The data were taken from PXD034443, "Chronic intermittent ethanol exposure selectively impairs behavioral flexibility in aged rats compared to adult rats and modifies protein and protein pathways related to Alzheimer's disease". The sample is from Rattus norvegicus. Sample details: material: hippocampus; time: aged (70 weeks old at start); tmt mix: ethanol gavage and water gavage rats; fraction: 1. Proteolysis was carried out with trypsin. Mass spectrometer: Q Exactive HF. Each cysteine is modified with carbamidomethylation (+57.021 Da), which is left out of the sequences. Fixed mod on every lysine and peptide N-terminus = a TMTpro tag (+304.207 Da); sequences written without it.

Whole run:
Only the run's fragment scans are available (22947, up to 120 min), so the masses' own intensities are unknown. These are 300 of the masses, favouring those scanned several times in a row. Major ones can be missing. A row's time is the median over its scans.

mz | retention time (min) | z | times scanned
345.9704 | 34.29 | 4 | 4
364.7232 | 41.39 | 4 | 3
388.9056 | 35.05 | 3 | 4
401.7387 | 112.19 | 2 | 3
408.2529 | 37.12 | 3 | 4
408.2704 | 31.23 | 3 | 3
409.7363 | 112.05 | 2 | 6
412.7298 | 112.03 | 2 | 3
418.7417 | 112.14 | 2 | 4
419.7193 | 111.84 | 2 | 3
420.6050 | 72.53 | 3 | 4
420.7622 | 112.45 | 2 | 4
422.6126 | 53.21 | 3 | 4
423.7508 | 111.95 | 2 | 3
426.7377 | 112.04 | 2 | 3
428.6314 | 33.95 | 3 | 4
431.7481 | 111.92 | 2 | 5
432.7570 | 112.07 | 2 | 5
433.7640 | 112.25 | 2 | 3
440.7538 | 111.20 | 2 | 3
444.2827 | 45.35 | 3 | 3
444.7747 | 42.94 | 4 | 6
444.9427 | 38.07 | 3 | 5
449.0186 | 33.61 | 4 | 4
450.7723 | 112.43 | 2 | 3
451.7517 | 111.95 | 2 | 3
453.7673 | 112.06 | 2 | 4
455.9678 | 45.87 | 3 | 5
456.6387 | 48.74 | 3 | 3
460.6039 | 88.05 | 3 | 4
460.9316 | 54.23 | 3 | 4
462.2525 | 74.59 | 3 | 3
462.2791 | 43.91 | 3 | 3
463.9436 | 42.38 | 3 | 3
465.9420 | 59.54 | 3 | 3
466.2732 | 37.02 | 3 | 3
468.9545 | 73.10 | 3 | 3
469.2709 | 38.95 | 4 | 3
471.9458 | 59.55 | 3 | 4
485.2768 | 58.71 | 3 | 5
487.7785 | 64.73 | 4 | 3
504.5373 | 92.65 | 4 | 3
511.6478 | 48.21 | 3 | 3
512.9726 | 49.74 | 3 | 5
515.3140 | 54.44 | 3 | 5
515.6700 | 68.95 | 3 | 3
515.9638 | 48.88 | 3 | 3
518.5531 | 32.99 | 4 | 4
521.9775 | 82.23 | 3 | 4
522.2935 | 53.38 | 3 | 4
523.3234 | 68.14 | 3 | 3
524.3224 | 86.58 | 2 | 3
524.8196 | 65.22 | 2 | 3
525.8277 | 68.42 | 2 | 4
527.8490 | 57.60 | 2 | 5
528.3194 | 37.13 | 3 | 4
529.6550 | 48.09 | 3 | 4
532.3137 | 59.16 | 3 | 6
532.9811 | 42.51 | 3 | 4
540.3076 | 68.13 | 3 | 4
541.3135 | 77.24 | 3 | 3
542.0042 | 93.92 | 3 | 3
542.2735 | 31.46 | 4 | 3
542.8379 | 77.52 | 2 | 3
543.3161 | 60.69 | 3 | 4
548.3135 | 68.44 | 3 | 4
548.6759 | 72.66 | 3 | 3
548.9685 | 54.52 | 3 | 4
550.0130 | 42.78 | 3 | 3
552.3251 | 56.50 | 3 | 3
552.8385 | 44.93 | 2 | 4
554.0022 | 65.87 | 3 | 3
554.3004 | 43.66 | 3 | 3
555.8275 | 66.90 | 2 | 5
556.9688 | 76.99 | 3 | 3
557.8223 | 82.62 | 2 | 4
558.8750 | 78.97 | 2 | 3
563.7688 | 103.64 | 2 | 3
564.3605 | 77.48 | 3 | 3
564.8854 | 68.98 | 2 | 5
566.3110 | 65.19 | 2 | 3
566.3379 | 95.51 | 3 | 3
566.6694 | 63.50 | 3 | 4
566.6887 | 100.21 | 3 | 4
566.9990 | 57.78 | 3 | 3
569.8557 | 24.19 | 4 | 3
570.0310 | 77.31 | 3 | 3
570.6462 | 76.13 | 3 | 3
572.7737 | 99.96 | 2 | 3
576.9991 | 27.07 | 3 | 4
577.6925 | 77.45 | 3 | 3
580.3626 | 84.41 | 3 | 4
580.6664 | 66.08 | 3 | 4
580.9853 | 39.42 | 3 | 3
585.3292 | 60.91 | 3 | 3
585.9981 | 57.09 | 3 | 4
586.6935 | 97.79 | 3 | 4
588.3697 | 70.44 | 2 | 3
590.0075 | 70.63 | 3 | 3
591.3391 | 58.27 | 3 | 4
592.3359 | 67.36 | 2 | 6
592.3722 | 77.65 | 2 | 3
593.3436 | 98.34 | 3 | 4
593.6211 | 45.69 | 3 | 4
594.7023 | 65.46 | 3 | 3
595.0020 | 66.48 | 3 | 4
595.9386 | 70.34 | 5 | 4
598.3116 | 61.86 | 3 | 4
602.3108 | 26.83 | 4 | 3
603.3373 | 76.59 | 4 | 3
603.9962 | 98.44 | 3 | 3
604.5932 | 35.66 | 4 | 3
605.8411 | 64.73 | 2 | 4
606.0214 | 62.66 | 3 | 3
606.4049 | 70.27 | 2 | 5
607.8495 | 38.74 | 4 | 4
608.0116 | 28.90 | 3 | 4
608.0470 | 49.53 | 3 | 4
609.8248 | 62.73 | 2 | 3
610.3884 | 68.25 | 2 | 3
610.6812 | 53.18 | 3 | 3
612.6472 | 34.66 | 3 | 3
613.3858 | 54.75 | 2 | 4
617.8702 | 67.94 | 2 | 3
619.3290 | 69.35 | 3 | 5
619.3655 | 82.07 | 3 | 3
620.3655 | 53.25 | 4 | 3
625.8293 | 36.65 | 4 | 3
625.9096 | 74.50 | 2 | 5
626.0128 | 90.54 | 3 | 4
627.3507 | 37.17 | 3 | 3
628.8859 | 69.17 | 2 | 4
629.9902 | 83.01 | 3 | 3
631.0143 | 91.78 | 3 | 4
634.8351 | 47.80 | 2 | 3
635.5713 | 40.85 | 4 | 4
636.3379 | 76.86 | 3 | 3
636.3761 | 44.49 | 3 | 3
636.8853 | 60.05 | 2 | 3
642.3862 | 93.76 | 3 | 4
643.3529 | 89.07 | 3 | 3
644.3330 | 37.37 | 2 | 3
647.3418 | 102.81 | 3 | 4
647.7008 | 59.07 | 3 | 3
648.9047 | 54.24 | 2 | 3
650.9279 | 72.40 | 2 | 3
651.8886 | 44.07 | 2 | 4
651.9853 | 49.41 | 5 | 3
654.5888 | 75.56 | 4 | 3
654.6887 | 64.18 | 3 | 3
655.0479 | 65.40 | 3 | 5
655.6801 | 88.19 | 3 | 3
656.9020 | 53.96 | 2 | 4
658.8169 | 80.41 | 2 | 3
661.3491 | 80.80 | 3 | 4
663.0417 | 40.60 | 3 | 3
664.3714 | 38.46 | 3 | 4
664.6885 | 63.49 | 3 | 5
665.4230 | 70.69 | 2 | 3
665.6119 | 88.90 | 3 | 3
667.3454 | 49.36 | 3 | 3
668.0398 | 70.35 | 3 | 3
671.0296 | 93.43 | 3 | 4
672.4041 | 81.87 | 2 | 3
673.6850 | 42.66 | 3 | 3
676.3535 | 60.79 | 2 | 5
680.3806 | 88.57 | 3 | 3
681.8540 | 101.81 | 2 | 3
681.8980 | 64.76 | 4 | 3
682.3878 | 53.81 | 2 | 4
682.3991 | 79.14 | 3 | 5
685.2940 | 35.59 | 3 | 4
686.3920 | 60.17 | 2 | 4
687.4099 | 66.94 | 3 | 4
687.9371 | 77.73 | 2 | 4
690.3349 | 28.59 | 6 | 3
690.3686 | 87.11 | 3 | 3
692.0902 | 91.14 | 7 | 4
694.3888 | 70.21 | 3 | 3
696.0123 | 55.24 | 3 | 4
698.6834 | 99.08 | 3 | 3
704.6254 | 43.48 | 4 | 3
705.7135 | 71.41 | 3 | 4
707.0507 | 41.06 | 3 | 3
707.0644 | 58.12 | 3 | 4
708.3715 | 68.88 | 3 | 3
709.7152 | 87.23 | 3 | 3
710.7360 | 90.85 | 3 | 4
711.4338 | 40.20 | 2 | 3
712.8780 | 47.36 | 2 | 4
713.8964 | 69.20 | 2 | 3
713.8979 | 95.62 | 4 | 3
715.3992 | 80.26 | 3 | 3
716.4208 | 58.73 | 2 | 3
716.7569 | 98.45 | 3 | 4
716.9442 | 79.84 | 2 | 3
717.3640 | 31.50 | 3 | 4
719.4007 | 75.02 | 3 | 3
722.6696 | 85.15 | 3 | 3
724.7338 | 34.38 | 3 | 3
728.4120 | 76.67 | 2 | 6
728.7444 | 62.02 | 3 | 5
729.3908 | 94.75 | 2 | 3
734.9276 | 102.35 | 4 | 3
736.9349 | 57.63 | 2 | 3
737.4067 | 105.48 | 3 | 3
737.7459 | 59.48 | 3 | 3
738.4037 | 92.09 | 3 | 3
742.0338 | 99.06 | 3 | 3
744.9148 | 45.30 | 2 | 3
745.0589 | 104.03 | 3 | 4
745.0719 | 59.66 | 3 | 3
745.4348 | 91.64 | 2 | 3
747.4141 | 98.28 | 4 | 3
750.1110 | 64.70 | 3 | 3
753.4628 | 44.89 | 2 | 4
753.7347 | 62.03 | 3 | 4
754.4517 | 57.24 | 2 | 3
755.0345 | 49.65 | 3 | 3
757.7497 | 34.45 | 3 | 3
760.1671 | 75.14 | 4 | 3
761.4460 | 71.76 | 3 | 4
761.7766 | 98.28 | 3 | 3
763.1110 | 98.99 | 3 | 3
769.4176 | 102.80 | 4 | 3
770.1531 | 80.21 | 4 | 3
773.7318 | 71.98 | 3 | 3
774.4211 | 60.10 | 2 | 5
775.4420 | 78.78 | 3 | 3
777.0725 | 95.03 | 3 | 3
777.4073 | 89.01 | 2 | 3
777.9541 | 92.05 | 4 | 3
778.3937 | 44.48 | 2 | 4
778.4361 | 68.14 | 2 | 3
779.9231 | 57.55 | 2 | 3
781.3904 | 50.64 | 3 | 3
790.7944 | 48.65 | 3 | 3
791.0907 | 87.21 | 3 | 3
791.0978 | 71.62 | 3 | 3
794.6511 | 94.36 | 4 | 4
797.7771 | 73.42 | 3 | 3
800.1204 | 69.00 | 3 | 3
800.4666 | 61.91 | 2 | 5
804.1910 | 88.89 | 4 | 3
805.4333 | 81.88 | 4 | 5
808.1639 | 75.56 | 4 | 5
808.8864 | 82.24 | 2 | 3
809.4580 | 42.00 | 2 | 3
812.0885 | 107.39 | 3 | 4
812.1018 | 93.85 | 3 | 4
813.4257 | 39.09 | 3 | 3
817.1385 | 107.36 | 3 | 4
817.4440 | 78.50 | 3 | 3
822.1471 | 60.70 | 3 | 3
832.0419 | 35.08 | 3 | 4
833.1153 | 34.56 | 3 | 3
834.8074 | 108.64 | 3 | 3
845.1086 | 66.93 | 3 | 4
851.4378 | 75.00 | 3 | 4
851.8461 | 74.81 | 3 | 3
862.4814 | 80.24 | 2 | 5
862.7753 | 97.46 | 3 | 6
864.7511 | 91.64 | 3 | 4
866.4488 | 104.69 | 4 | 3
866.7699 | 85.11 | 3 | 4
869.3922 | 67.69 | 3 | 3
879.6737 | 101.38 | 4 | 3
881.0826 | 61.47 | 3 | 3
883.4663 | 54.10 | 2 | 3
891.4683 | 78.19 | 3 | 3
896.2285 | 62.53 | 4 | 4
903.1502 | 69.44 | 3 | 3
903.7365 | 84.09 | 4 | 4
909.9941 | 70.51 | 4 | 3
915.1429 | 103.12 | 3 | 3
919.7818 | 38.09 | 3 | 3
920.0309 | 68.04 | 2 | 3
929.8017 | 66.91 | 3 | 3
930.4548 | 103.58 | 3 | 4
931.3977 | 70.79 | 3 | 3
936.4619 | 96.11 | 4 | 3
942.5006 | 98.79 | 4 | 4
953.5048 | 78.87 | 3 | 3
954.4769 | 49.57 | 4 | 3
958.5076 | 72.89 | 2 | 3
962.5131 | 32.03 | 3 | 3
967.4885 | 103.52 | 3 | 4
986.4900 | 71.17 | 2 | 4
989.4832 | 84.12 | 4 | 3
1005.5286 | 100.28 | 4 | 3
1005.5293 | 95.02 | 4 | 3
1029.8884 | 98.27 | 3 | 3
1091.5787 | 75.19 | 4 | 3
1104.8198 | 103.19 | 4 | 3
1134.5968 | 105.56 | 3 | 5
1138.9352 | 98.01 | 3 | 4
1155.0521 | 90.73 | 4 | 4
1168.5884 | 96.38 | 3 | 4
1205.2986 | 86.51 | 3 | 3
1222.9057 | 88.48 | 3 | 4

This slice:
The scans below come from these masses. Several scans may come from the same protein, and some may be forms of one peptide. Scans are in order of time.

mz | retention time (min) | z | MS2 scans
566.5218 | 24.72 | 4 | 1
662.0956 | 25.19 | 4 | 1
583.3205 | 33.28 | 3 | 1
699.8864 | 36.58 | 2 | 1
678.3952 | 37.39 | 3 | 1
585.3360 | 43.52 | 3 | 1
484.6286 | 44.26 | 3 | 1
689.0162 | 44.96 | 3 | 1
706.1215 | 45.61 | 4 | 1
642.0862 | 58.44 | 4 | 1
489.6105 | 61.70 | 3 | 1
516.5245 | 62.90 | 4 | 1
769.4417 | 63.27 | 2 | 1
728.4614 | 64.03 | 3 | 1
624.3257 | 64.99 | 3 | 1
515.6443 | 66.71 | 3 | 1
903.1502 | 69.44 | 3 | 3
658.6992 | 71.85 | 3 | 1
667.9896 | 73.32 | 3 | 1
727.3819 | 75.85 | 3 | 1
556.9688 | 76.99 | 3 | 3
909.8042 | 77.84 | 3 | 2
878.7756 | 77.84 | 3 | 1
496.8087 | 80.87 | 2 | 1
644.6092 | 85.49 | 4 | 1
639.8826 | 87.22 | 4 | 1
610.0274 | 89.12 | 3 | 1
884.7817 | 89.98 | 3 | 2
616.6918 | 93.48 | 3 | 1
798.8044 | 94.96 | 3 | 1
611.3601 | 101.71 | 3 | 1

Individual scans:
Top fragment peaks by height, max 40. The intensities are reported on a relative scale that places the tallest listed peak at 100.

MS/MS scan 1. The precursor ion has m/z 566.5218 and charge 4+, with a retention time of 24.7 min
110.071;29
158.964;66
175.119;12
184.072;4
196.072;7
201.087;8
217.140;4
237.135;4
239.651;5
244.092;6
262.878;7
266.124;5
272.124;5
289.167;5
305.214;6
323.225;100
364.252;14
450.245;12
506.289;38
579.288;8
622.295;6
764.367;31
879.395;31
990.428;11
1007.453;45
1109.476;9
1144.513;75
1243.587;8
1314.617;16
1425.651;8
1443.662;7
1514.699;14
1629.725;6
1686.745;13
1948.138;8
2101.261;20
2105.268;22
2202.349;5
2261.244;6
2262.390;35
Candidate peptides:
#1 NSAGDAEAVHQDGQEFQR: high, 99%
Explained peaks: [(110.07, "Imm-H"), (175.12, "y1"), (201.09, "internal AE"), (237.14, "internal VH"), (244.09, "internal QD"), (266.12, "internal HQ"), (272.12, "internal AEA"), (305.21, "tag ion"), (450.25, "y3"), (506.29, "b2"), (579.29, "y4"), (622.30, "y10^2"), (764.37, "y6"), (879.40, "y7"), (990.43, "y8-NH3"), (1007.45, "y8"), (1144.51, "y9"), (1243.59, "y10"), (1314.62, "y11"), (1425.65, "y12-H2O"), (1443.66, "y12"), (1514.70, "y13"), (1629.73, "y14"), (1686.75, "y15")]

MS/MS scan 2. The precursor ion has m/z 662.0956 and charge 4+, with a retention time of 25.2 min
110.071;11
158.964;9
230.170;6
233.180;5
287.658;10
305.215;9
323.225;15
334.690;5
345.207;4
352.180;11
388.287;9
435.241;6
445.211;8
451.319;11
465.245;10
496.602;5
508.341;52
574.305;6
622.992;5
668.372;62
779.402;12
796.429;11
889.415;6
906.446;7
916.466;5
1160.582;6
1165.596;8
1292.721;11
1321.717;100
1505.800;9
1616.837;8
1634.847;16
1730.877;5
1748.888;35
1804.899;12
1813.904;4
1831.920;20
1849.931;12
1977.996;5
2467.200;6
Candidate peptides:
#1 CHTGEKPSENTQCGK: high, 99%
Explained peaks: [(110.07, "Imm-H"), (305.22, "tag ion"), (334.69, "y3^2"), (352.18, "b3^2"), (445.21, "b5^2"), (451.32, "y1"), (465.25, "b1"), (508.34, "y2"), (574.31, "a2"), (668.37, "y3"), (779.40, "y4-NH3"), (796.43, "y4"), (889.42, "b5"), (916.47, "b11-H2O^2"), (1321.72, "b6"), (1505.80, "b8"), (1616.84, "b9-H2O"), (1634.85, "b9"), (1730.88, "b10-H2O"), (1748.89, "b10"), (1831.92, "b11-H2O"), (1849.93, "b11"), (1978.00, "b12")]

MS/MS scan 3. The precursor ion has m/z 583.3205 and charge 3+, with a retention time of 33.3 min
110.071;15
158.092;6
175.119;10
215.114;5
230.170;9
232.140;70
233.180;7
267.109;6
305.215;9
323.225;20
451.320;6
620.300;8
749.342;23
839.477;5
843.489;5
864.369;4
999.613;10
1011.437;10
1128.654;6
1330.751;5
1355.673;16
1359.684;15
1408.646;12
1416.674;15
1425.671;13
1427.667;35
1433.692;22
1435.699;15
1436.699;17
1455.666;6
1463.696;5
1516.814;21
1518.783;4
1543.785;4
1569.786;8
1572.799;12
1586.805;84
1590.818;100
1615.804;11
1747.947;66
Candidate peptides:
#1 KFDETTADGR: high, 99%
Explained peaks: [(158.09, "y1-NH3"), (175.12, "y1"), (215.11, "y2-NH3"), (232.14, "y2"), (305.22, "tag ion"), (620.30, "y6"), (749.34, "y7"), (864.37, "y8"), (999.61, "b3"), (1011.44, "y9"), (1128.65, "b4"), (1330.75, "b6"), (1516.81, "b8"), (1747.95, "parent")]

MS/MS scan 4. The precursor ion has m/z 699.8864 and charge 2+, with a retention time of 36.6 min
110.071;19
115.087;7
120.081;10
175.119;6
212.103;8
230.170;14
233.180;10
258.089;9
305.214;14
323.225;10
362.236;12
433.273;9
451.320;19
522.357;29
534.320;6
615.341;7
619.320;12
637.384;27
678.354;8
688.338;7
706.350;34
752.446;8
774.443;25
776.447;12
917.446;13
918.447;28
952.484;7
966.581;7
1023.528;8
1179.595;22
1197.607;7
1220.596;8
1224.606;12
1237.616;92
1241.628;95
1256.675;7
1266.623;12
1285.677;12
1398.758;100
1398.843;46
Candidate peptides:
#1 AAGGYQTITGR: fairly high, 90%
Explained peaks: [(175.12, "y1"), (305.21, "tag ion"), (952.48, "y9"), (1023.53, "y10"), (1398.76, "parent")]
Probably mixed in: GPCSPNPCFHDAK, charge 3, m/z 699.02; its peaks: y1 451.32, y2 522.36, b3 619.32, y3 637.38, b4 706.35, y4 774.44, b6 917.45

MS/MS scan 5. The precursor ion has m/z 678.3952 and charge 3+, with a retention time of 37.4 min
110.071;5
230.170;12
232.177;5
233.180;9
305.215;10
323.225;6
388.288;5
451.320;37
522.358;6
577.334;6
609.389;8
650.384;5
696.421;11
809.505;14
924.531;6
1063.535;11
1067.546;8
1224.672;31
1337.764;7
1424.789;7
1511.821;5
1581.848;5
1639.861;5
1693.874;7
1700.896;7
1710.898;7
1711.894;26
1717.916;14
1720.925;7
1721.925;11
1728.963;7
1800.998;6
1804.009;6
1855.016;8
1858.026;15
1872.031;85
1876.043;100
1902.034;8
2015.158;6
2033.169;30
Candidate peptides:
#1 NKEEDLSSAK: high, 99%
Explained peaks: [(305.22, "tag ion"), (451.32, "y1"), (522.36, "y2"), (609.39, "y3"), (696.42, "y4"), (809.51, "y5"), (924.53, "y6"), (1224.67, "b5"), (1337.76, "b6"), (1424.79, "b7"), (1511.82, "b8"), (2033.17, "parent")]

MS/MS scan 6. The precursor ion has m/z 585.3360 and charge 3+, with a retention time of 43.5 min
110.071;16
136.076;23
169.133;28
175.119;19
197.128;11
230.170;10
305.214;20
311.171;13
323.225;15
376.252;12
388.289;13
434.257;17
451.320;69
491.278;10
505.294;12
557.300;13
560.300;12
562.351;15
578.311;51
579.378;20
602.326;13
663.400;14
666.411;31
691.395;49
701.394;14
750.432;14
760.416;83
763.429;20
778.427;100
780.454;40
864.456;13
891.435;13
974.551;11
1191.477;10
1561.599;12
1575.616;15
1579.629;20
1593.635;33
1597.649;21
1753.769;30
Candidate peptides:
#1 EGSLSPVNSQK: high, 99%
Explained peaks: [(169.13, "internal PV-CO"), (197.13, "internal PV"), (305.21, "tag ion"), (311.17, "internal PVN"), (434.26, "b1"), (451.32, "y1"), (491.28, "b2"), (560.30, "b3-H2O"), (562.35, "y2-NH3"), (578.31, "b3"), (579.38, "y2"), (663.40, "a4"), (666.41, "y3"), (691.40, "b4"), (750.43, "a5"), (760.42, "b5-H2O"), (763.43, "y4-NH3"), (778.43, "b5"), (780.45, "y4"), (974.55, "b7")]

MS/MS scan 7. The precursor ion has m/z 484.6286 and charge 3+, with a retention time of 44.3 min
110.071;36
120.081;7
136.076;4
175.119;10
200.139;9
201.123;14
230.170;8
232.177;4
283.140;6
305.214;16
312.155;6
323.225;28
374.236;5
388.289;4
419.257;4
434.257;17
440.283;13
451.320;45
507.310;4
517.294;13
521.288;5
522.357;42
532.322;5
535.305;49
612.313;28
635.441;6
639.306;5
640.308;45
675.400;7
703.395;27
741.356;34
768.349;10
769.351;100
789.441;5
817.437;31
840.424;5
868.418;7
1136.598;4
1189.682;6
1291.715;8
Candidate peptides:
#1 ETPANLAK: high, 99%
Explained peaks: [(283.14, "internal PAN"), (305.21, "tag ion"), (434.26, "b1"), (451.32, "y1"), (507.31, "a2"), (517.29, "b2-H2O"), (522.36, "y2"), (535.31, "b2"), (635.44, "y3"), (675.40, "a4"), (703.40, "b4"), (789.44, "a5"), (817.44, "b5")]

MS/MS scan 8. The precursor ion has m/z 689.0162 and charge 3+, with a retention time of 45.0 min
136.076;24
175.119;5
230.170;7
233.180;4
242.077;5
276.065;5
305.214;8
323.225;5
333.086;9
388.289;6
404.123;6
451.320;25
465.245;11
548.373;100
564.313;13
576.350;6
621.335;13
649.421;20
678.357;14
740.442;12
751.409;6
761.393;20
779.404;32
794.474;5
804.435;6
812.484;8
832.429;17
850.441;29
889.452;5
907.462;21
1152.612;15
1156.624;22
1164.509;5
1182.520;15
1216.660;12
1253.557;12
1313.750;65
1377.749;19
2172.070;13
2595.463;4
Candidate peptides:
#1 CVGGTAGCDAYTPK: high, 99%
Explained peaks: [(136.08, "Imm-Y"), (276.07, "internal CD"), (305.21, "tag ion"), (333.09, "internal GCD"), (404.12, "internal AGCD"), (451.32, "y1"), (465.25, "b1"), (548.37, "y2"), (564.31, "b2"), (621.34, "b3"), (649.42, "y3"), (678.36, "b4"), (751.41, "a5"), (761.39, "b5-H2O"), (779.40, "b5"), (794.47, "y4-H2O"), (812.48, "y4"), (832.43, "b6-H2O"), (850.44, "b6"), (889.45, "b7-H2O"), (907.46, "b7"), (1164.51, "b9-H2O"), (1182.52, "b9"), (1253.56, "b10")]

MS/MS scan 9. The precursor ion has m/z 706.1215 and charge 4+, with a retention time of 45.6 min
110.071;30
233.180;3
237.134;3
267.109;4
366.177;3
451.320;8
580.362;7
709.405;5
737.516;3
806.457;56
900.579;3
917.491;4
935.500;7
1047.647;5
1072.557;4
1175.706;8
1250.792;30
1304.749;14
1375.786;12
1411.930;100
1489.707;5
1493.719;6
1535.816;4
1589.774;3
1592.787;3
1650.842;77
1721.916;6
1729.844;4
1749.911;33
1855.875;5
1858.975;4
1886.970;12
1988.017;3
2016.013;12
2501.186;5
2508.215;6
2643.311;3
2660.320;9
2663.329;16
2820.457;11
Candidate peptides:
#1 KYFQEACDVHEPEEK: high, 99%
Explained peaks: [(110.07, "Imm-H"), (237.13, "internal VH"), (267.11, "internal HE"), (366.18, "internal VHE"), (451.32, "y1"), (580.36, "y2"), (709.41, "y3"), (737.52, "b1"), (806.46, "y4"), (900.58, "b2"), (917.49, "y5-H2O"), (935.50, "y5"), (1047.65, "b3"), (1072.56, "y6"), (1175.71, "b4"), (1304.75, "b5"), (1375.79, "b6"), (1535.82, "b7"), (1650.84, "b8"), (1721.92, "a9"), (1749.91, "b9"), (1858.98, "a10"), (1886.97, "b10"), (1988.02, "a11"), (2016.01, "b11")]

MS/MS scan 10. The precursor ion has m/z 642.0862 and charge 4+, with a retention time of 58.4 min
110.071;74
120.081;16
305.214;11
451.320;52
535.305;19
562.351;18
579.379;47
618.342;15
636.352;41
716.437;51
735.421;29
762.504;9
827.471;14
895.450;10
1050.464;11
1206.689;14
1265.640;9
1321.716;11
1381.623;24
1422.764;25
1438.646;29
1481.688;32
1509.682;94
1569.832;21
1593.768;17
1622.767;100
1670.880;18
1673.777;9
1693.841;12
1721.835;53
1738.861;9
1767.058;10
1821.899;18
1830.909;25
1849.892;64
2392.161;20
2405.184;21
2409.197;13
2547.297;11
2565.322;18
Candidate peptides:
#1 TETVCTFTDGALVQHQK + a sodium ion in place of a proton (+21.982 Da) (site open): fairly high, 90%
Explained peaks: [(110.07, "Imm-H"), (120.08, "Imm-F"), (305.21, "tag ion"), (451.32, "y1"), (535.31, "b2"), (562.35, "y2-NH3"), (579.38, "y2"), (618.34, "b3-H2O"), (636.35, "b3"), (716.44, "y3"), (735.42, "b4"), (827.47, "y4-NH3"), (895.45, "b5"), (1321.72, "y9"), (1381.62, "b9"), (1422.76, "y10"), (1438.65, "b10"), (1481.69, "a11"), (1509.68, "b11"), (1569.83, "y11"), (1622.77, "b12"), (1670.88, "y12"), (1693.84, "a13"), (1721.84, "b13"), (1821.90, "a14"), (1830.91, "y13"), (1849.89, "b14"), (2565.32, "parent")]

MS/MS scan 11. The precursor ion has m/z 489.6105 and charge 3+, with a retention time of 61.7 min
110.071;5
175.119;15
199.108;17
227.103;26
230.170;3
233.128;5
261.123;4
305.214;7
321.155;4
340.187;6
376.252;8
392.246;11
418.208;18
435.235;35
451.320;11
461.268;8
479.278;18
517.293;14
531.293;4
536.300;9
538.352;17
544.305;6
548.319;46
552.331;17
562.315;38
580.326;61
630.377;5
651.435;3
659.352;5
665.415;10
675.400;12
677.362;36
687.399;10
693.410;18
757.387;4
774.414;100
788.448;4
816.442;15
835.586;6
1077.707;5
Candidate peptides:
#1 SSTLPELPYR: high, 99%
Explained peaks: [(175.12, "y1"), (199.11, "internal PE-CO"), (227.10, "internal PE"), (233.13, "internal PY-CO"), (261.12, "internal PY"), (305.21, "tag ion"), (321.16, "y2-NH3"), (340.19, "internal LPE"), (392.25, "b1"), (418.21, "y3-NH3"), (435.24, "y3"), (461.27, "b2-H2O"), (479.28, "b2"), (531.29, "y4-NH3"), (548.32, "y4"), (552.33, "a3"), (562.32, "b3-H2O"), (580.33, "b3"), (659.35, "y5-H2O"), (665.42, "a4"), (675.40, "b4-H2O"), (677.36, "y5"), (693.41, "b4"), (757.39, "y6-NH3"), (774.41, "y6")]

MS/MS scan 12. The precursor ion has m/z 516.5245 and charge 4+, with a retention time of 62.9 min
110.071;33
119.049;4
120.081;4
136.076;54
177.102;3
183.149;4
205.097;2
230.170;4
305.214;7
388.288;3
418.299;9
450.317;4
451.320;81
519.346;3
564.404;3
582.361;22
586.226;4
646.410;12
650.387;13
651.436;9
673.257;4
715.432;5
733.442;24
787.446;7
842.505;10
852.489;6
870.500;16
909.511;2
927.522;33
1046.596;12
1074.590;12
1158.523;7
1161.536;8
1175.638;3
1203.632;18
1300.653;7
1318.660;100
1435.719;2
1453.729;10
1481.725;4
Candidate peptides:
#1 LVESHGFEDYMK: high, 99%
Explained peaks: [(110.07, "Imm-H"), (120.08, "Imm-F"), (136.08, "Imm-Y"), (177.10, "internal GF-CO"), (205.10, "internal GF"), (305.21, "tag ion"), (418.30, "b1"), (451.32, "y1"), (582.36, "y2"), (646.41, "b3"), (715.43, "b4-H2O"), (733.44, "b4"), (842.51, "a5"), (852.49, "b5-H2O"), (870.50, "b5"), (909.51, "b6-H2O"), (927.52, "b6"), (1046.60, "a7"), (1074.59, "b7"), (1175.64, "a8"), (1203.63, "b8"), (1300.65, "b9-H2O"), (1318.66, "b9"), (1453.73, "a10"), (1481.73, "b10")]

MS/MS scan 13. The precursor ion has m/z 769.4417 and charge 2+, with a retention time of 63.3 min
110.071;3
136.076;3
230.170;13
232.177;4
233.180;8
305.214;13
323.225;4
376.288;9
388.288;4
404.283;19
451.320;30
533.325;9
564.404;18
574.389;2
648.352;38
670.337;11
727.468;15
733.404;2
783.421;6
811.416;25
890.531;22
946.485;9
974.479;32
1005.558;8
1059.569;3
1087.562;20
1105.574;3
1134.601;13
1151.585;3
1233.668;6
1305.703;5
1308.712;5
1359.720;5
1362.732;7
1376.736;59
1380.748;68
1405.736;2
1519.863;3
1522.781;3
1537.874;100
Candidate peptides:
#1 VEDYYLK: high, 99%
Explained peaks: [(136.08, "Imm-Y"), (305.21, "tag ion"), (376.29, "a1"), (404.28, "b1"), (451.32, "y1"), (533.33, "b2"), (564.40, "y2"), (648.35, "b3"), (727.47, "y3"), (783.42, "a4"), (811.42, "b4"), (890.53, "y4"), (946.49, "a5"), (974.48, "b5"), (1005.56, "y5"), (1059.57, "a6"), (1087.56, "b6"), (1134.60, "y6"), (1537.87, "parent")]

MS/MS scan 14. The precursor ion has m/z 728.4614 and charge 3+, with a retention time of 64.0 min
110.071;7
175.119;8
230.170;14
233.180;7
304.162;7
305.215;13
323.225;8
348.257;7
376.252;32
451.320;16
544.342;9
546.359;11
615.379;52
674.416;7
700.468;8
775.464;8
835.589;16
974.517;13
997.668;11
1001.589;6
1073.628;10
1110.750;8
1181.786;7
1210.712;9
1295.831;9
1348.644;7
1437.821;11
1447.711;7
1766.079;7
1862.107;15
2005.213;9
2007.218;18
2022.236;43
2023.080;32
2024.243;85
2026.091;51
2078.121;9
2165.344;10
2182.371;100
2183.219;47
Candidate peptides:
#1 LQQTLNALNKK: fairly high, 90%
Explained peaks: [(305.22, "tag ion"), (451.32, "y1"), (546.36, "b2"), (674.42, "b3"), (775.46, "b4"), (997.67, "y3"), (1073.63, "b7"), (1110.75, "y4"), (1181.79, "y5"), (1295.83, "y6"), (1766.08, "y10")]
Probably mixed in: KVAGMDVELTVEER, charge 3, m/z 728.74; its peaks: y1 175.12, y2 304.16, y8 974.52, b6 1210.71, y12 1348.64, y13 1447.71

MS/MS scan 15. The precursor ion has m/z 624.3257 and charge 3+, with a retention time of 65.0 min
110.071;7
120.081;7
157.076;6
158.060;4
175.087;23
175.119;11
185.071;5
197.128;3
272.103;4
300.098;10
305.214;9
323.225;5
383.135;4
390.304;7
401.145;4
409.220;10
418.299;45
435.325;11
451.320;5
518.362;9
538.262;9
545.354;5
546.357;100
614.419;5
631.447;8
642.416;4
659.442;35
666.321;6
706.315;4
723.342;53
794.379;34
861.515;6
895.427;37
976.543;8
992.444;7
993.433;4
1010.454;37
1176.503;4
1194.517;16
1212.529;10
Candidate peptides:
#1 LQIW[Oxidation]DTAGQESFR: fairly high, 90%
Explained peaks: [(120.08, "Imm-F"), (175.12, "y1"), (305.21, "tag ion"), (390.30, "a1"), (409.22, "y3"), (418.30, "b1"), (518.36, "a2"), (538.26, "y4"), (546.36, "b2"), (631.45, "a3"), (642.42, "b3-NH3"), (659.44, "b3"), (666.32, "y5"), (706.32, "y6-NH3"), (723.34, "y6"), (794.38, "y7"), (861.52, "b4"), (895.43, "y8"), (976.54, "b5"), (992.44, "y9-H2O"), (993.43, "y9-NH3"), (1010.45, "y9"), (1194.52, "y10-H2O"), (1212.53, "y10")]

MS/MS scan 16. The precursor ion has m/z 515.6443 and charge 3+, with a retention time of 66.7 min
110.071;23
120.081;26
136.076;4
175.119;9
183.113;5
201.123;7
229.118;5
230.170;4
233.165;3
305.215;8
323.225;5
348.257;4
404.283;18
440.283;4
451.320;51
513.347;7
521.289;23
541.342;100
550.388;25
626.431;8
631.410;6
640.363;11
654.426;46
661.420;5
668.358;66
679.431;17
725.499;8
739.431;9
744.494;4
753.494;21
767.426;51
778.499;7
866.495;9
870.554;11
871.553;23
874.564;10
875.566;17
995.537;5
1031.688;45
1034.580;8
Candidate peptides:
#1 SEFVVEVK: high, 99%
Explained peaks: [(120.08, "Imm-F"), (201.12, "internal VE-CO"), (229.12, "internal VE"), (305.22, "tag ion"), (451.32, "y1"), (521.29, "b2"), (550.39, "y2"), (640.36, "a3"), (661.42, "y3-H2O"), (668.36, "b3"), (679.43, "y3"), (739.43, "a4"), (767.43, "b4"), (778.50, "y4"), (866.50, "b5"), (995.54, "b6")]

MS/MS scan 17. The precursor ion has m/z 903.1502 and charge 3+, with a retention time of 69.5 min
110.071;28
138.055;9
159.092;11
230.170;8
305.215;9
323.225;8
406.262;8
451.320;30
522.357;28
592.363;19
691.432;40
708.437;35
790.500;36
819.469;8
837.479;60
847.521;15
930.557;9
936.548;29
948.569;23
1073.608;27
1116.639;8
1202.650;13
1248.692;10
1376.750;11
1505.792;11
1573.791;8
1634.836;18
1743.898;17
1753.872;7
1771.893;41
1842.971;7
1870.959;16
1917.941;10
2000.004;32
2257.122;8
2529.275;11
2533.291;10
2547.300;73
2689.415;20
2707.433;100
Candidate peptides:
#1 TSVVVGTWNQEEHVEWAK: high, 99%
Explained peaks: [(110.07, "Imm-H"), (159.09, "Imm-W"), (305.22, "tag ion"), (406.26, "b1"), (451.32, "y1"), (522.36, "y2"), (592.36, "b3"), (691.43, "b4"), (708.44, "y3"), (790.50, "b5"), (819.47, "y4-H2O"), (837.48, "y4"), (847.52, "b6"), (930.56, "b7-H2O"), (936.55, "y5"), (948.57, "b7"), (1073.61, "y6"), (1116.64, "b8-H2O"), (1202.65, "y7"), (1248.69, "b9"), (1376.75, "b10"), (1505.79, "b11"), (1573.79, "y10"), (1634.84, "b12"), (1743.90, "a13"), (1753.87, "b13-H2O"), (1771.89, "b13"), (1842.97, "a14"), (1870.96, "b14"), (1917.94, "y13"), (2000.00, "b15"), (2257.12, "b17"), (2707.43, "parent")]

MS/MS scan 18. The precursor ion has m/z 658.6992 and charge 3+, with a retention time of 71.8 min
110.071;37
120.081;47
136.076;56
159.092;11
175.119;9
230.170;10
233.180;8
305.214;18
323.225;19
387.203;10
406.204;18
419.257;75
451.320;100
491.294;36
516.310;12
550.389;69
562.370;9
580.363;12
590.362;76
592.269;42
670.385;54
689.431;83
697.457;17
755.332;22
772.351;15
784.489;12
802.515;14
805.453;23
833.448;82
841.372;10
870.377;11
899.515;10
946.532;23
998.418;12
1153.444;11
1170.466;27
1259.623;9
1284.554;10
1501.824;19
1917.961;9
Candidate peptides:
#1 NPPGYLEDSFVK: high, 99%
Explained peaks: [(120.08, "Imm-F"), (136.08, "Imm-Y"), (305.21, "tag ion"), (419.26, "b1"), (451.32, "y1"), (516.31, "b2"), (550.39, "y2"), (670.39, "b4"), (697.46, "y3"), (784.49, "y4"), (805.45, "a5"), (833.45, "b5"), (899.52, "y5"), (946.53, "b6"), (1259.62, "b9-H2O")]

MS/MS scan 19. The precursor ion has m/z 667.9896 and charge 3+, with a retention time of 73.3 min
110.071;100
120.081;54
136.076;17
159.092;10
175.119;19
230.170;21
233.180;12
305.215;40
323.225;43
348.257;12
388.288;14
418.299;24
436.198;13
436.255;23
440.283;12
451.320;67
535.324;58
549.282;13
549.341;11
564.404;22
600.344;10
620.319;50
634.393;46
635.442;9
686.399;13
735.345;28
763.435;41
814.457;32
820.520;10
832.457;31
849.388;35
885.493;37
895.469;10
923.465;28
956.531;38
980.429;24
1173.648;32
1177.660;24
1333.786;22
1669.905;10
Candidate peptides:
#1 MVVECVMNN[Deamidated]AICTR: high, 98%
Explained peaks: [(175.12, "y1"), (305.22, "tag ion"), (436.20, "y3"), (436.26, "b1"), (535.32, "b2"), (549.28, "y4"), (620.32, "y5"), (634.39, "b3"), (735.35, "y6"), (763.44, "b4"), (849.39, "y7"), (895.47, "a5"), (923.47, "b5"), (980.43, "y8")]

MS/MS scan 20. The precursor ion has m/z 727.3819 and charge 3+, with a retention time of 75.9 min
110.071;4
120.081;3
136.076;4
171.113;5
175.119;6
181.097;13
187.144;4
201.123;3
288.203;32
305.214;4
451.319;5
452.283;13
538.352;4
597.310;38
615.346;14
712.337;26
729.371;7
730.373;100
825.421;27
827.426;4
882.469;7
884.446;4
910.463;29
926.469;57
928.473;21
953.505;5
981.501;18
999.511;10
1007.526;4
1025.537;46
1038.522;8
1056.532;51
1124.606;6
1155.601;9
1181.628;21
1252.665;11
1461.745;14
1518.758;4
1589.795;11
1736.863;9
Candidate peptides:
#1 FYDPTAGVVTLDGHDLR: high, 99%
Explained peaks: [(110.07, "Imm-H"), (120.08, "Imm-F"), (136.08, "Imm-Y"), (175.12, "y1"), (201.12, "internal VT"), (288.20, "y2"), (305.21, "tag ion"), (452.28, "b1"), (597.31, "y5"), (615.35, "b2"), (712.34, "y6"), (730.37, "b3"), (825.42, "y7"), (827.43, "b4"), (910.46, "b5-H2O"), (926.47, "y8"), (928.47, "b5"), (981.50, "b6-H2O"), (999.51, "b6"), (1007.53, "y9-H2O"), (1025.54, "y9"), (1038.52, "b7-H2O"), (1056.53, "b7"), (1124.61, "y10"), (1155.60, "b8"), (1181.63, "y11"), (1252.67, "y12")]

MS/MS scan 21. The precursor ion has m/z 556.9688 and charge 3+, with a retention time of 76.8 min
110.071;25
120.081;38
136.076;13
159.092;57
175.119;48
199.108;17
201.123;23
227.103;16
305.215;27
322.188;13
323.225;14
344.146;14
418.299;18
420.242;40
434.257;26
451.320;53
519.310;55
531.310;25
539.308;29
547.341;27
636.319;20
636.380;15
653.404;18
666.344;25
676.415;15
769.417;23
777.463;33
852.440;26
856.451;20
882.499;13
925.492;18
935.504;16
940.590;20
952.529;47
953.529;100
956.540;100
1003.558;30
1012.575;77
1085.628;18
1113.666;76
Candidate peptides:
#1 DVM[Oxidation]PETIFQIR: high, 99%
Explained peaks: [(120.08, "Imm-F"), (175.12, "y1"), (305.22, "tag ion"), (420.24, "b1"), (519.31, "b2"), (666.34, "b3"), (676.42, "y5"), (777.46, "y6"), (1003.56, "y8")]

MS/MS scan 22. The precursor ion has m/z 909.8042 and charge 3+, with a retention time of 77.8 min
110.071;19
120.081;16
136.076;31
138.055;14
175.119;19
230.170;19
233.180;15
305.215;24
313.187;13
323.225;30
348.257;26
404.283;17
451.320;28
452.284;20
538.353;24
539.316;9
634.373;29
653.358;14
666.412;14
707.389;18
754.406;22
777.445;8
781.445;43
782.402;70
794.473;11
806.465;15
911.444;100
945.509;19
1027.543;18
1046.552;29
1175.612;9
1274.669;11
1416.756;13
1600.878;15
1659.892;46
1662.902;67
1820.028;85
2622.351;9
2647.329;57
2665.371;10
Candidate peptides:
#1 SELFYTLN[Deamidated]GSSVDSQQQSK: fairly high, 85%
Explained peaks: [(120.08, "Imm-F"), (136.08, "Imm-Y"), (305.22, "tag ion"), (451.32, "y1"), (538.35, "y2"), (634.37, "b3"), (666.41, "y3"), (777.45, "y4-NH3"), (781.45, "b4"), (794.47, "y4"), (1027.54, "b6-H2O")]

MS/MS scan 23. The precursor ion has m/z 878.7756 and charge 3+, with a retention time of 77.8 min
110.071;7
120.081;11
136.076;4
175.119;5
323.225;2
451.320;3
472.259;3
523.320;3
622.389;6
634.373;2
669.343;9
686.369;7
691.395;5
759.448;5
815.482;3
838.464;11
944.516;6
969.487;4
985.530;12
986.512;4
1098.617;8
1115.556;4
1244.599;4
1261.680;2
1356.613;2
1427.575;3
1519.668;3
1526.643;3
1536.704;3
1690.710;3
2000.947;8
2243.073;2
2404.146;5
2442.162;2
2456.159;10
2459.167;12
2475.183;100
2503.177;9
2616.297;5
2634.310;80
Candidate peptides:
#1 SLEGFFIYEEEGSGVPGSNRR: high, 99%
Explained peaks: [(120.08, "Imm-F"), (136.08, "Imm-Y"), (175.12, "y1"), (634.37, "b3"), (669.34, "y6-NH3"), (686.37, "y6"), (691.40, "b4"), (838.46, "b5"), (969.49, "y10-NH3"), (985.53, "b6"), (986.51, "y10"), (1098.62, "b7"), (1115.56, "y11"), (1244.60, "y12"), (1261.68, "b8"), (1356.61, "y13-NH3"), (1519.67, "y14-NH3"), (1536.70, "y14"), (2000.95, "y18"), (2243.07, "y20"), (2634.31, "parent")]

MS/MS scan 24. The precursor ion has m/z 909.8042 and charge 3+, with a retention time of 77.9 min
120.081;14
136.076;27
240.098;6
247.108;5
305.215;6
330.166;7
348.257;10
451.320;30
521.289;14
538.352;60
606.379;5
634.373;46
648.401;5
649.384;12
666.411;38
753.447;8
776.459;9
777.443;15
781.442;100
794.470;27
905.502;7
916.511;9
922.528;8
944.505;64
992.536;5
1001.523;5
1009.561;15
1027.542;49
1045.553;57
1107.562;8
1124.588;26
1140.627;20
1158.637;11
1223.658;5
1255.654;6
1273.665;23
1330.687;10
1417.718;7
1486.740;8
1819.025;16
Same precursor as scan 22 and at about the same time. The peaks in common include scan 22's b3, b4, y1, y2, y3 and y4.
Candidate peptides:
#1 SELFYTLN[Deamidated]GSSVDSQQQSK: high, 99%
Explained peaks: [(120.08, "Imm-F"), (136.08, "Imm-Y"), (305.22, "tag ion"), (330.17, "internal TLN[Deamidated]"), (451.32, "y1"), (521.29, "b2"), (538.35, "y2"), (606.38, "a3"), (634.37, "b3"), (648.40, "y3-H2O"), (649.38, "y3-NH3"), (666.41, "y3"), (753.45, "a4"), (776.46, "y4-H2O"), (777.44, "y4-NH3"), (781.44, "b4"), (794.47, "y4"), (905.50, "y5-NH3"), (916.51, "a5"), (922.53, "y5"), (944.51, "b5"), (992.54, "y6-NH3"), (1009.56, "y6"), (1027.54, "b6-H2O"), (1045.55, "b6"), (1107.56, "y7-NH3"), (1124.59, "y7"), (1140.63, "b7-H2O"), (1158.64, "b7"), (1223.66, "y8"), (1255.65, "b8-H2O"), (1273.67, "b8"), (1330.69, "b9"), (1417.72, "b10"), (1486.74, "b11-H2O")]

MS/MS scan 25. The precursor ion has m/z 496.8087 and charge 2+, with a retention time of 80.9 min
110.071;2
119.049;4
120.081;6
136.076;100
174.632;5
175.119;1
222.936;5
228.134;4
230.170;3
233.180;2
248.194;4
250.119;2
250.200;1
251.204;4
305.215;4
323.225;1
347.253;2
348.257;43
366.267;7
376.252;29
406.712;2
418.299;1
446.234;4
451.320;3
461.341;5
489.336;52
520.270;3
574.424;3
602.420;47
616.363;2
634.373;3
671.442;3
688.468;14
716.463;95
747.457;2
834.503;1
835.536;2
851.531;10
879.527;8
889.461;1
Candidate peptides: not identified

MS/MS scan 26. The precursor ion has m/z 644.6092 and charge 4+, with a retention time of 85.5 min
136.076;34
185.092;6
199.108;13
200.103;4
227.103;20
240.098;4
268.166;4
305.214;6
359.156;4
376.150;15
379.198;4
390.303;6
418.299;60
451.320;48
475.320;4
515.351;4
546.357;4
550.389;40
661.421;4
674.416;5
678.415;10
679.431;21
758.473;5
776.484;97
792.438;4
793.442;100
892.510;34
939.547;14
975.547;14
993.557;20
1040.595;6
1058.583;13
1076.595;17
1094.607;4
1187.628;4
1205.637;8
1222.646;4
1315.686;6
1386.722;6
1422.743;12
Candidate peptides:
#1 LPYDVTTEQALTYPEVK: high, 99%
Explained peaks: [(136.08, "Imm-Y"), (199.11, "internal PE-CO"), (200.10, "internal QA"), (227.10, "internal PE"), (305.21, "tag ion"), (359.16, "internal TEQ"), (376.15, "internal PYD"), (390.30, "a1"), (418.30, "b1"), (451.32, "y1"), (515.35, "b2"), (550.39, "y2"), (661.42, "y3-H2O"), (678.42, "b3"), (679.43, "y3"), (758.47, "y4-H2O"), (776.48, "y4"), (793.44, "b4"), (892.51, "b5"), (939.55, "y5"), (975.55, "b6-H2O"), (993.56, "b6"), (1040.60, "y6"), (1076.60, "b7-H2O"), (1094.61, "b7"), (1205.64, "b8-H2O"), (1422.74, "b10")]

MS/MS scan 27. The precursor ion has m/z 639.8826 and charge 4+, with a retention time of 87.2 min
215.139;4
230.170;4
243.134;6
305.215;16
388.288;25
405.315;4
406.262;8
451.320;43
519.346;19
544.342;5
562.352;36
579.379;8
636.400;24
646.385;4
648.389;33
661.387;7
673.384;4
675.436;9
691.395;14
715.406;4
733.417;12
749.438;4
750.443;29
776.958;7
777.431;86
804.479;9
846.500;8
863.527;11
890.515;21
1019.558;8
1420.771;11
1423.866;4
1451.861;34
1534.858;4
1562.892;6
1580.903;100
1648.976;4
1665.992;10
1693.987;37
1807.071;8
Candidate peptides:
#1 TIEELEKELLNGQK: high, 99%
Explained peaks: [(215.14, "internal IE-CO"), (243.13, "internal IE"), (305.22, "tag ion"), (406.26, "b1"), (451.32, "y1"), (519.35, "b2"), (562.35, "y2-NH3"), (579.38, "y2"), (636.40, "y3"), (648.39, "b3"), (673.38, "internal EKE-H2O"), (675.44, "internal LEK"), (691.40, "internal EKE"), (733.42, "y4-NH3"), (749.44, "a4"), (750.44, "y4"), (777.43, "b4"), (804.48, "internal ELEK"), (846.50, "y5-NH3"), (863.53, "y5"), (890.52, "b5"), (1019.56, "b6"), (1423.87, "a7"), (1451.86, "b7"), (1562.89, "b8-H2O"), (1580.90, "b8"), (1648.98, "y9-H2O"), (1665.99, "a9"), (1693.99, "b9"), (1807.07, "b10")]

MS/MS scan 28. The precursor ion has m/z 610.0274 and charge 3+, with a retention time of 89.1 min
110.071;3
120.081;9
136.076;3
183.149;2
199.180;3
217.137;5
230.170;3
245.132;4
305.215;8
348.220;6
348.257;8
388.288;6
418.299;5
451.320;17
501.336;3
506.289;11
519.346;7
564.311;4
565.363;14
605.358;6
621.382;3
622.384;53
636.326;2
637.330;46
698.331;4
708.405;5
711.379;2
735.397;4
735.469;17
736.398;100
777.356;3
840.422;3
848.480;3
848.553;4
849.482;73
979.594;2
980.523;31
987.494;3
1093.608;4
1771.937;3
Candidate peptides:
#1 SNMVIMLIGNK: high, 99%
Explained peaks: [(217.14, "internal IM-CO"), (245.13, "internal IM"), (305.22, "tag ion"), (451.32, "y1"), (506.29, "b2"), (565.36, "y2"), (605.36, "y3-NH3"), (622.38, "y3"), (637.33, "b3"), (708.41, "a4"), (735.47, "y4"), (736.40, "b4"), (848.55, "y5"), (849.48, "b5"), (979.59, "y6"), (980.52, "b6"), (1093.61, "b7")]

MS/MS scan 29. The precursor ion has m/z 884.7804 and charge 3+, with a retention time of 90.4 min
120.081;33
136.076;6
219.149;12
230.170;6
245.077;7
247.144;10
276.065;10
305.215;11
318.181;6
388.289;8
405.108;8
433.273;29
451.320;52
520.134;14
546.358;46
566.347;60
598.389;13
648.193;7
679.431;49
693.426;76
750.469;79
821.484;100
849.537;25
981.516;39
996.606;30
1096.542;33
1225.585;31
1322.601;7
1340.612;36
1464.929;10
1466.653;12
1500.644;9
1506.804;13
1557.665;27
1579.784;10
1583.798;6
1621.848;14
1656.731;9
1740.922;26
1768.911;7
Candidate peptides:
#1 QLFQCDEDCGVFVALDK: high, 99%
Explained peaks: [(120.08, "Imm-F"), (219.15, "internal VF-CO"), (245.08, "internal DE"), (247.14, "internal VF"), (276.07, "internal CD"), (305.22, "tag ion"), (318.18, "internal FVA"), (405.11, "internal CDE"), (433.27, "b1"), (451.32, "y1"), (520.13, "internal CDED"), (546.36, "b2"), (566.35, "y2"), (679.43, "y3"), (693.43, "b3"), (750.47, "y4"), (821.48, "b4"), (849.54, "y5"), (981.52, "b5"), (996.61, "y6"), (1096.54, "b6"), (1225.59, "b7"), (1322.60, "b8-H2O"), (1340.61, "b8"), (1500.64, "b9"), (1557.67, "b10"), (1656.73, "b11")]

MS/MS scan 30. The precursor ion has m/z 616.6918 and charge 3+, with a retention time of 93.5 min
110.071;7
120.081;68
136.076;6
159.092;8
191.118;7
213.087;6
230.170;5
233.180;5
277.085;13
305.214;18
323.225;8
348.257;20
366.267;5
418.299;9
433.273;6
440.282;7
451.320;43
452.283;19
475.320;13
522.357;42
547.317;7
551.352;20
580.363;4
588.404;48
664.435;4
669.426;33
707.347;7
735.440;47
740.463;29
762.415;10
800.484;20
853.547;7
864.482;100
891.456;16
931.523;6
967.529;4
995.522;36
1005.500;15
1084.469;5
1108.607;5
Candidate peptides:
#1 LGLM[Oxidation]EMIAFAK: high, 99%
Explained peaks: [(120.08, "Imm-F"), (277.09, "internal M[Oxidation]E"), (305.21, "tag ion"), (418.30, "b1"), (451.32, "y1"), (475.32, "b2"), (522.36, "y2"), (588.40, "b3"), (669.43, "y3"), (735.44, "b4"), (740.46, "y4"), (800.48, "b5-CH4SO"), (853.55, "y5"), (864.48, "b5"), (931.52, "b6-CH4SO"), (967.53, "a6"), (995.52, "b6"), (1108.61, "b7")]

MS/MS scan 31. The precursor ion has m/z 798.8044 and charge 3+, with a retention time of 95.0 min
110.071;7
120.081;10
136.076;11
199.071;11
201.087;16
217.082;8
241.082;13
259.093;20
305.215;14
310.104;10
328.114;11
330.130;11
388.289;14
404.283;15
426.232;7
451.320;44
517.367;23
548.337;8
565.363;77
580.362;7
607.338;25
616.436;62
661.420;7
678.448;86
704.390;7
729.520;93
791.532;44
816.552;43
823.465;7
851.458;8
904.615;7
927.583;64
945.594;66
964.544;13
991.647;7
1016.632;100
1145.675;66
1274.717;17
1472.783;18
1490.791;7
Candidate peptides:
#1 VIVLSEAEEESLILNK: high, 99%
Explained peaks: [(199.07, "internal SE-H2O"), (201.09, "internal EA"), (217.08, "internal SE"), (241.08, "internal EE-H2O"), (259.09, "internal EE"), (305.22, "tag ion"), (330.13, "internal EAE"), (404.28, "b1"), (451.32, "y1"), (517.37, "b2"), (548.34, "y2-NH3"), (565.36, "y2"), (616.44, "b3"), (661.42, "y3-NH3"), (678.45, "y3"), (729.52, "b4"), (791.53, "y4"), (816.55, "b5"), (904.62, "y5"), (927.58, "b6-H2O"), (945.59, "b6"), (991.65, "y6"), (1016.63, "b7"), (1145.68, "b8"), (1274.72, "b9"), (1472.78, "b11-H2O"), (1490.79, "b11")]

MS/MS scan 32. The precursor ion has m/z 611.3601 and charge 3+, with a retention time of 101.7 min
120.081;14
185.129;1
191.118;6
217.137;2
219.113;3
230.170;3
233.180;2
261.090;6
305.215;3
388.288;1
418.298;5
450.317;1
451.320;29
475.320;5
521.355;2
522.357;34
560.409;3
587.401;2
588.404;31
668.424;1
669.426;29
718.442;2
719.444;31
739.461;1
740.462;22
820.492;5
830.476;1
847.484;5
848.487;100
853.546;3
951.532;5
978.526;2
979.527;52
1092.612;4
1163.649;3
Relative to scan 30, this peptide measures about 16.00 Da lighter. Shared peaks include that scan's b1, b2, b3, y1, y2, y3, y4 and y5. Shifted by that mass: scan 30's b4 to 719.44, b5 to 848.49, b6 to 979.53, b7 to 1092.61.
Candidate peptides:
#1 LGLMEMIAFAK: high, 99%
Explained peaks: [(120.08, "Imm-F"), (185.13, "internal IA"), (191.12, "internal AF-CO"), (219.11, "internal AF"), (261.09, "internal ME"), (305.22, "tag ion"), (418.30, "b1"), (451.32, "y1"), (475.32, "b2"), (522.36, "y2"), (560.41, "a3"), (588.40, "b3"), (669.43, "y3"), (719.44, "b4"), (740.46, "y4"), (820.49, "a5"), (830.48, "b5-H2O"), (848.49, "b5"), (853.55, "y5"), (951.53, "a6"), (979.53, "b6"), (1092.61, "b7"), (1163.65, "b8")]

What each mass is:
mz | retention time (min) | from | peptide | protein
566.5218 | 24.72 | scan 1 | NSAGDAEAVHQDGQEFQR | Pja2
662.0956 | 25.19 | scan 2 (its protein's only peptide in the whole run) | CHTGEKPSENTQCGK | a variant or close relative of Zfp483 (rests on one peptide)
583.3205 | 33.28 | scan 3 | KFDETTADGR | Fabp5
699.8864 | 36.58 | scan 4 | AAGGYQTITGR | Pja2
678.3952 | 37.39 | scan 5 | NKEEDLSSAK | Erlec1
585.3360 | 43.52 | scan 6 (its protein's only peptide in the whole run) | EGSLSPVNSQK | Hecw1 (rests on one peptide)
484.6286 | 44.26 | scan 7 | ETPANLAK | Farsb
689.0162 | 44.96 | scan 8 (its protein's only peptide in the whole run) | CVGGTAGCDAYTPK | Saraf (rests on one peptide)
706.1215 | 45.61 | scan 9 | KYFQEACDVHEPEEK | Iqgap2
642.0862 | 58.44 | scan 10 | TETVCTFTDGALVQHQK + a sodium ion in place of a proton (+21.982 Da) (site open) | Fabp5
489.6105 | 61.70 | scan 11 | SSTLPELPYR | Farsb
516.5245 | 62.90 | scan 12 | LVESHGFEDYMK | Fabp5
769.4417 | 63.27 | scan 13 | VEDYYLK | Rftn2
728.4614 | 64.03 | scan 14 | LQQTLNALNKK | Iqgap2
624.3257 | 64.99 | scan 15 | LQIW[Oxidation]DTAGQESFR | Rab2a
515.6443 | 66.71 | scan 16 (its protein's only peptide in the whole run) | SEFVVEVK | Mcam (rests on one peptide)
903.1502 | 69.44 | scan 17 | TSVVVGTWNQEEHVEWAK | Erlec1
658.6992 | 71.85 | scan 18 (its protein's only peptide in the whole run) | NPPGYLEDSFVK | Nfib (rests on one peptide)
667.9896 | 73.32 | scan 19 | MVVECVMNN[Deamidated]AICTR | Fabp5
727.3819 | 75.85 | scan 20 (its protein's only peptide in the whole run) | FYDPTAGVVTLDGHDLR | Abcb8 (rests on one peptide)
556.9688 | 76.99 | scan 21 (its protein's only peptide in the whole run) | DVM[Oxidation]PETIFQIR | Cdh9 (rests on one peptide)
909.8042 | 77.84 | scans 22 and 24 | SELFYTLN[Deamidated]GSSVDSQQQSK | Cyld
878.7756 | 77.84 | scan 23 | SLEGFFIYEEEGSGVPGSNRR | Rftn2
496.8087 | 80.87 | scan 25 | unknown | -
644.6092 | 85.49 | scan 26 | LPYDVTTEQALTYPEVK | Iqgap2
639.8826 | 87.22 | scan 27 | TIEELEKELLNGQK | Gpd1l
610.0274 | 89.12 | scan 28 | SNMVIMLIGNK | Rab2a
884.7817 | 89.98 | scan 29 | QLFQCDEDCGVFVALDK | Cyld
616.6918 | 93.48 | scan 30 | LGLM[Oxidation]EMIAFAK | Gpd1l
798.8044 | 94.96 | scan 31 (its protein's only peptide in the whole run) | VIVLSEAEEESLILNK | Nup88 (rests on one peptide)
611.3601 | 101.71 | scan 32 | LGLMEMIAFAK | Gpd1l

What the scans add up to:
- Scans 1 and 4: 2 peptides of E3 ubiquitin-protein ligase Praja-2 (Pja2, Q63364). These scans cover residues 24-34 and 240-257 of its 707 residues.
- Scans 3, 10, 12 and 19: 4 peptides of Fatty acid-binding protein 5 (Fabp5, P55053). These scans cover residues 13-24, 72-81, 83-99 and 116-129 of its 135 residues.
- Scans 5 and 17: 2 peptides of Endoplasmic reticulum lectin (Erlec1, A6JQD3). These scans cover residues 290-299 and 373-390 of its 482 residues.
- Scans 7 and 11: 2 peptides of Phenylalanine--tRNA ligase beta subunit (Farsb, Q68FT7). These scans cover residues 296-305 and 322-329 of its 589 residues.
- Scans 9, 14 and 26: 3 peptides of IQ motif containing GTPase activating protein 2 (Iqgap2, A0A8I6AM38). These scans cover residues 1025-1041, 1177-1191 and 1421-1431 of its 1575 residues.
- Scans 13 and 23: 2 peptides of Raftlin family member 2 (Rftn2, A0A8I5XV77). These scans cover residues 66-72 and 311-331 of its 496 residues.
- Scans 15 and 28: 2 peptides of Ras-related protein Rab-2A (Rab2a, P05712). These scans cover residues 57-69 and 110-120 of its 212 residues.
- Scans 22, 24 and 29: 2 peptides of Ubiquitin carboxyl-terminal hydrolase CYLD (Cyld, Q66H62). These scans cover residues 185-201 and 349-367 of its 953 residues.
- Scans 27, 30 and 32: 2 peptides of Glycerol-3-phosphate dehydrogenase [NAD(+)] (Gpd1l, D3ZAP9). These scans cover residues 232-242 and 285-298 of its 351 residues.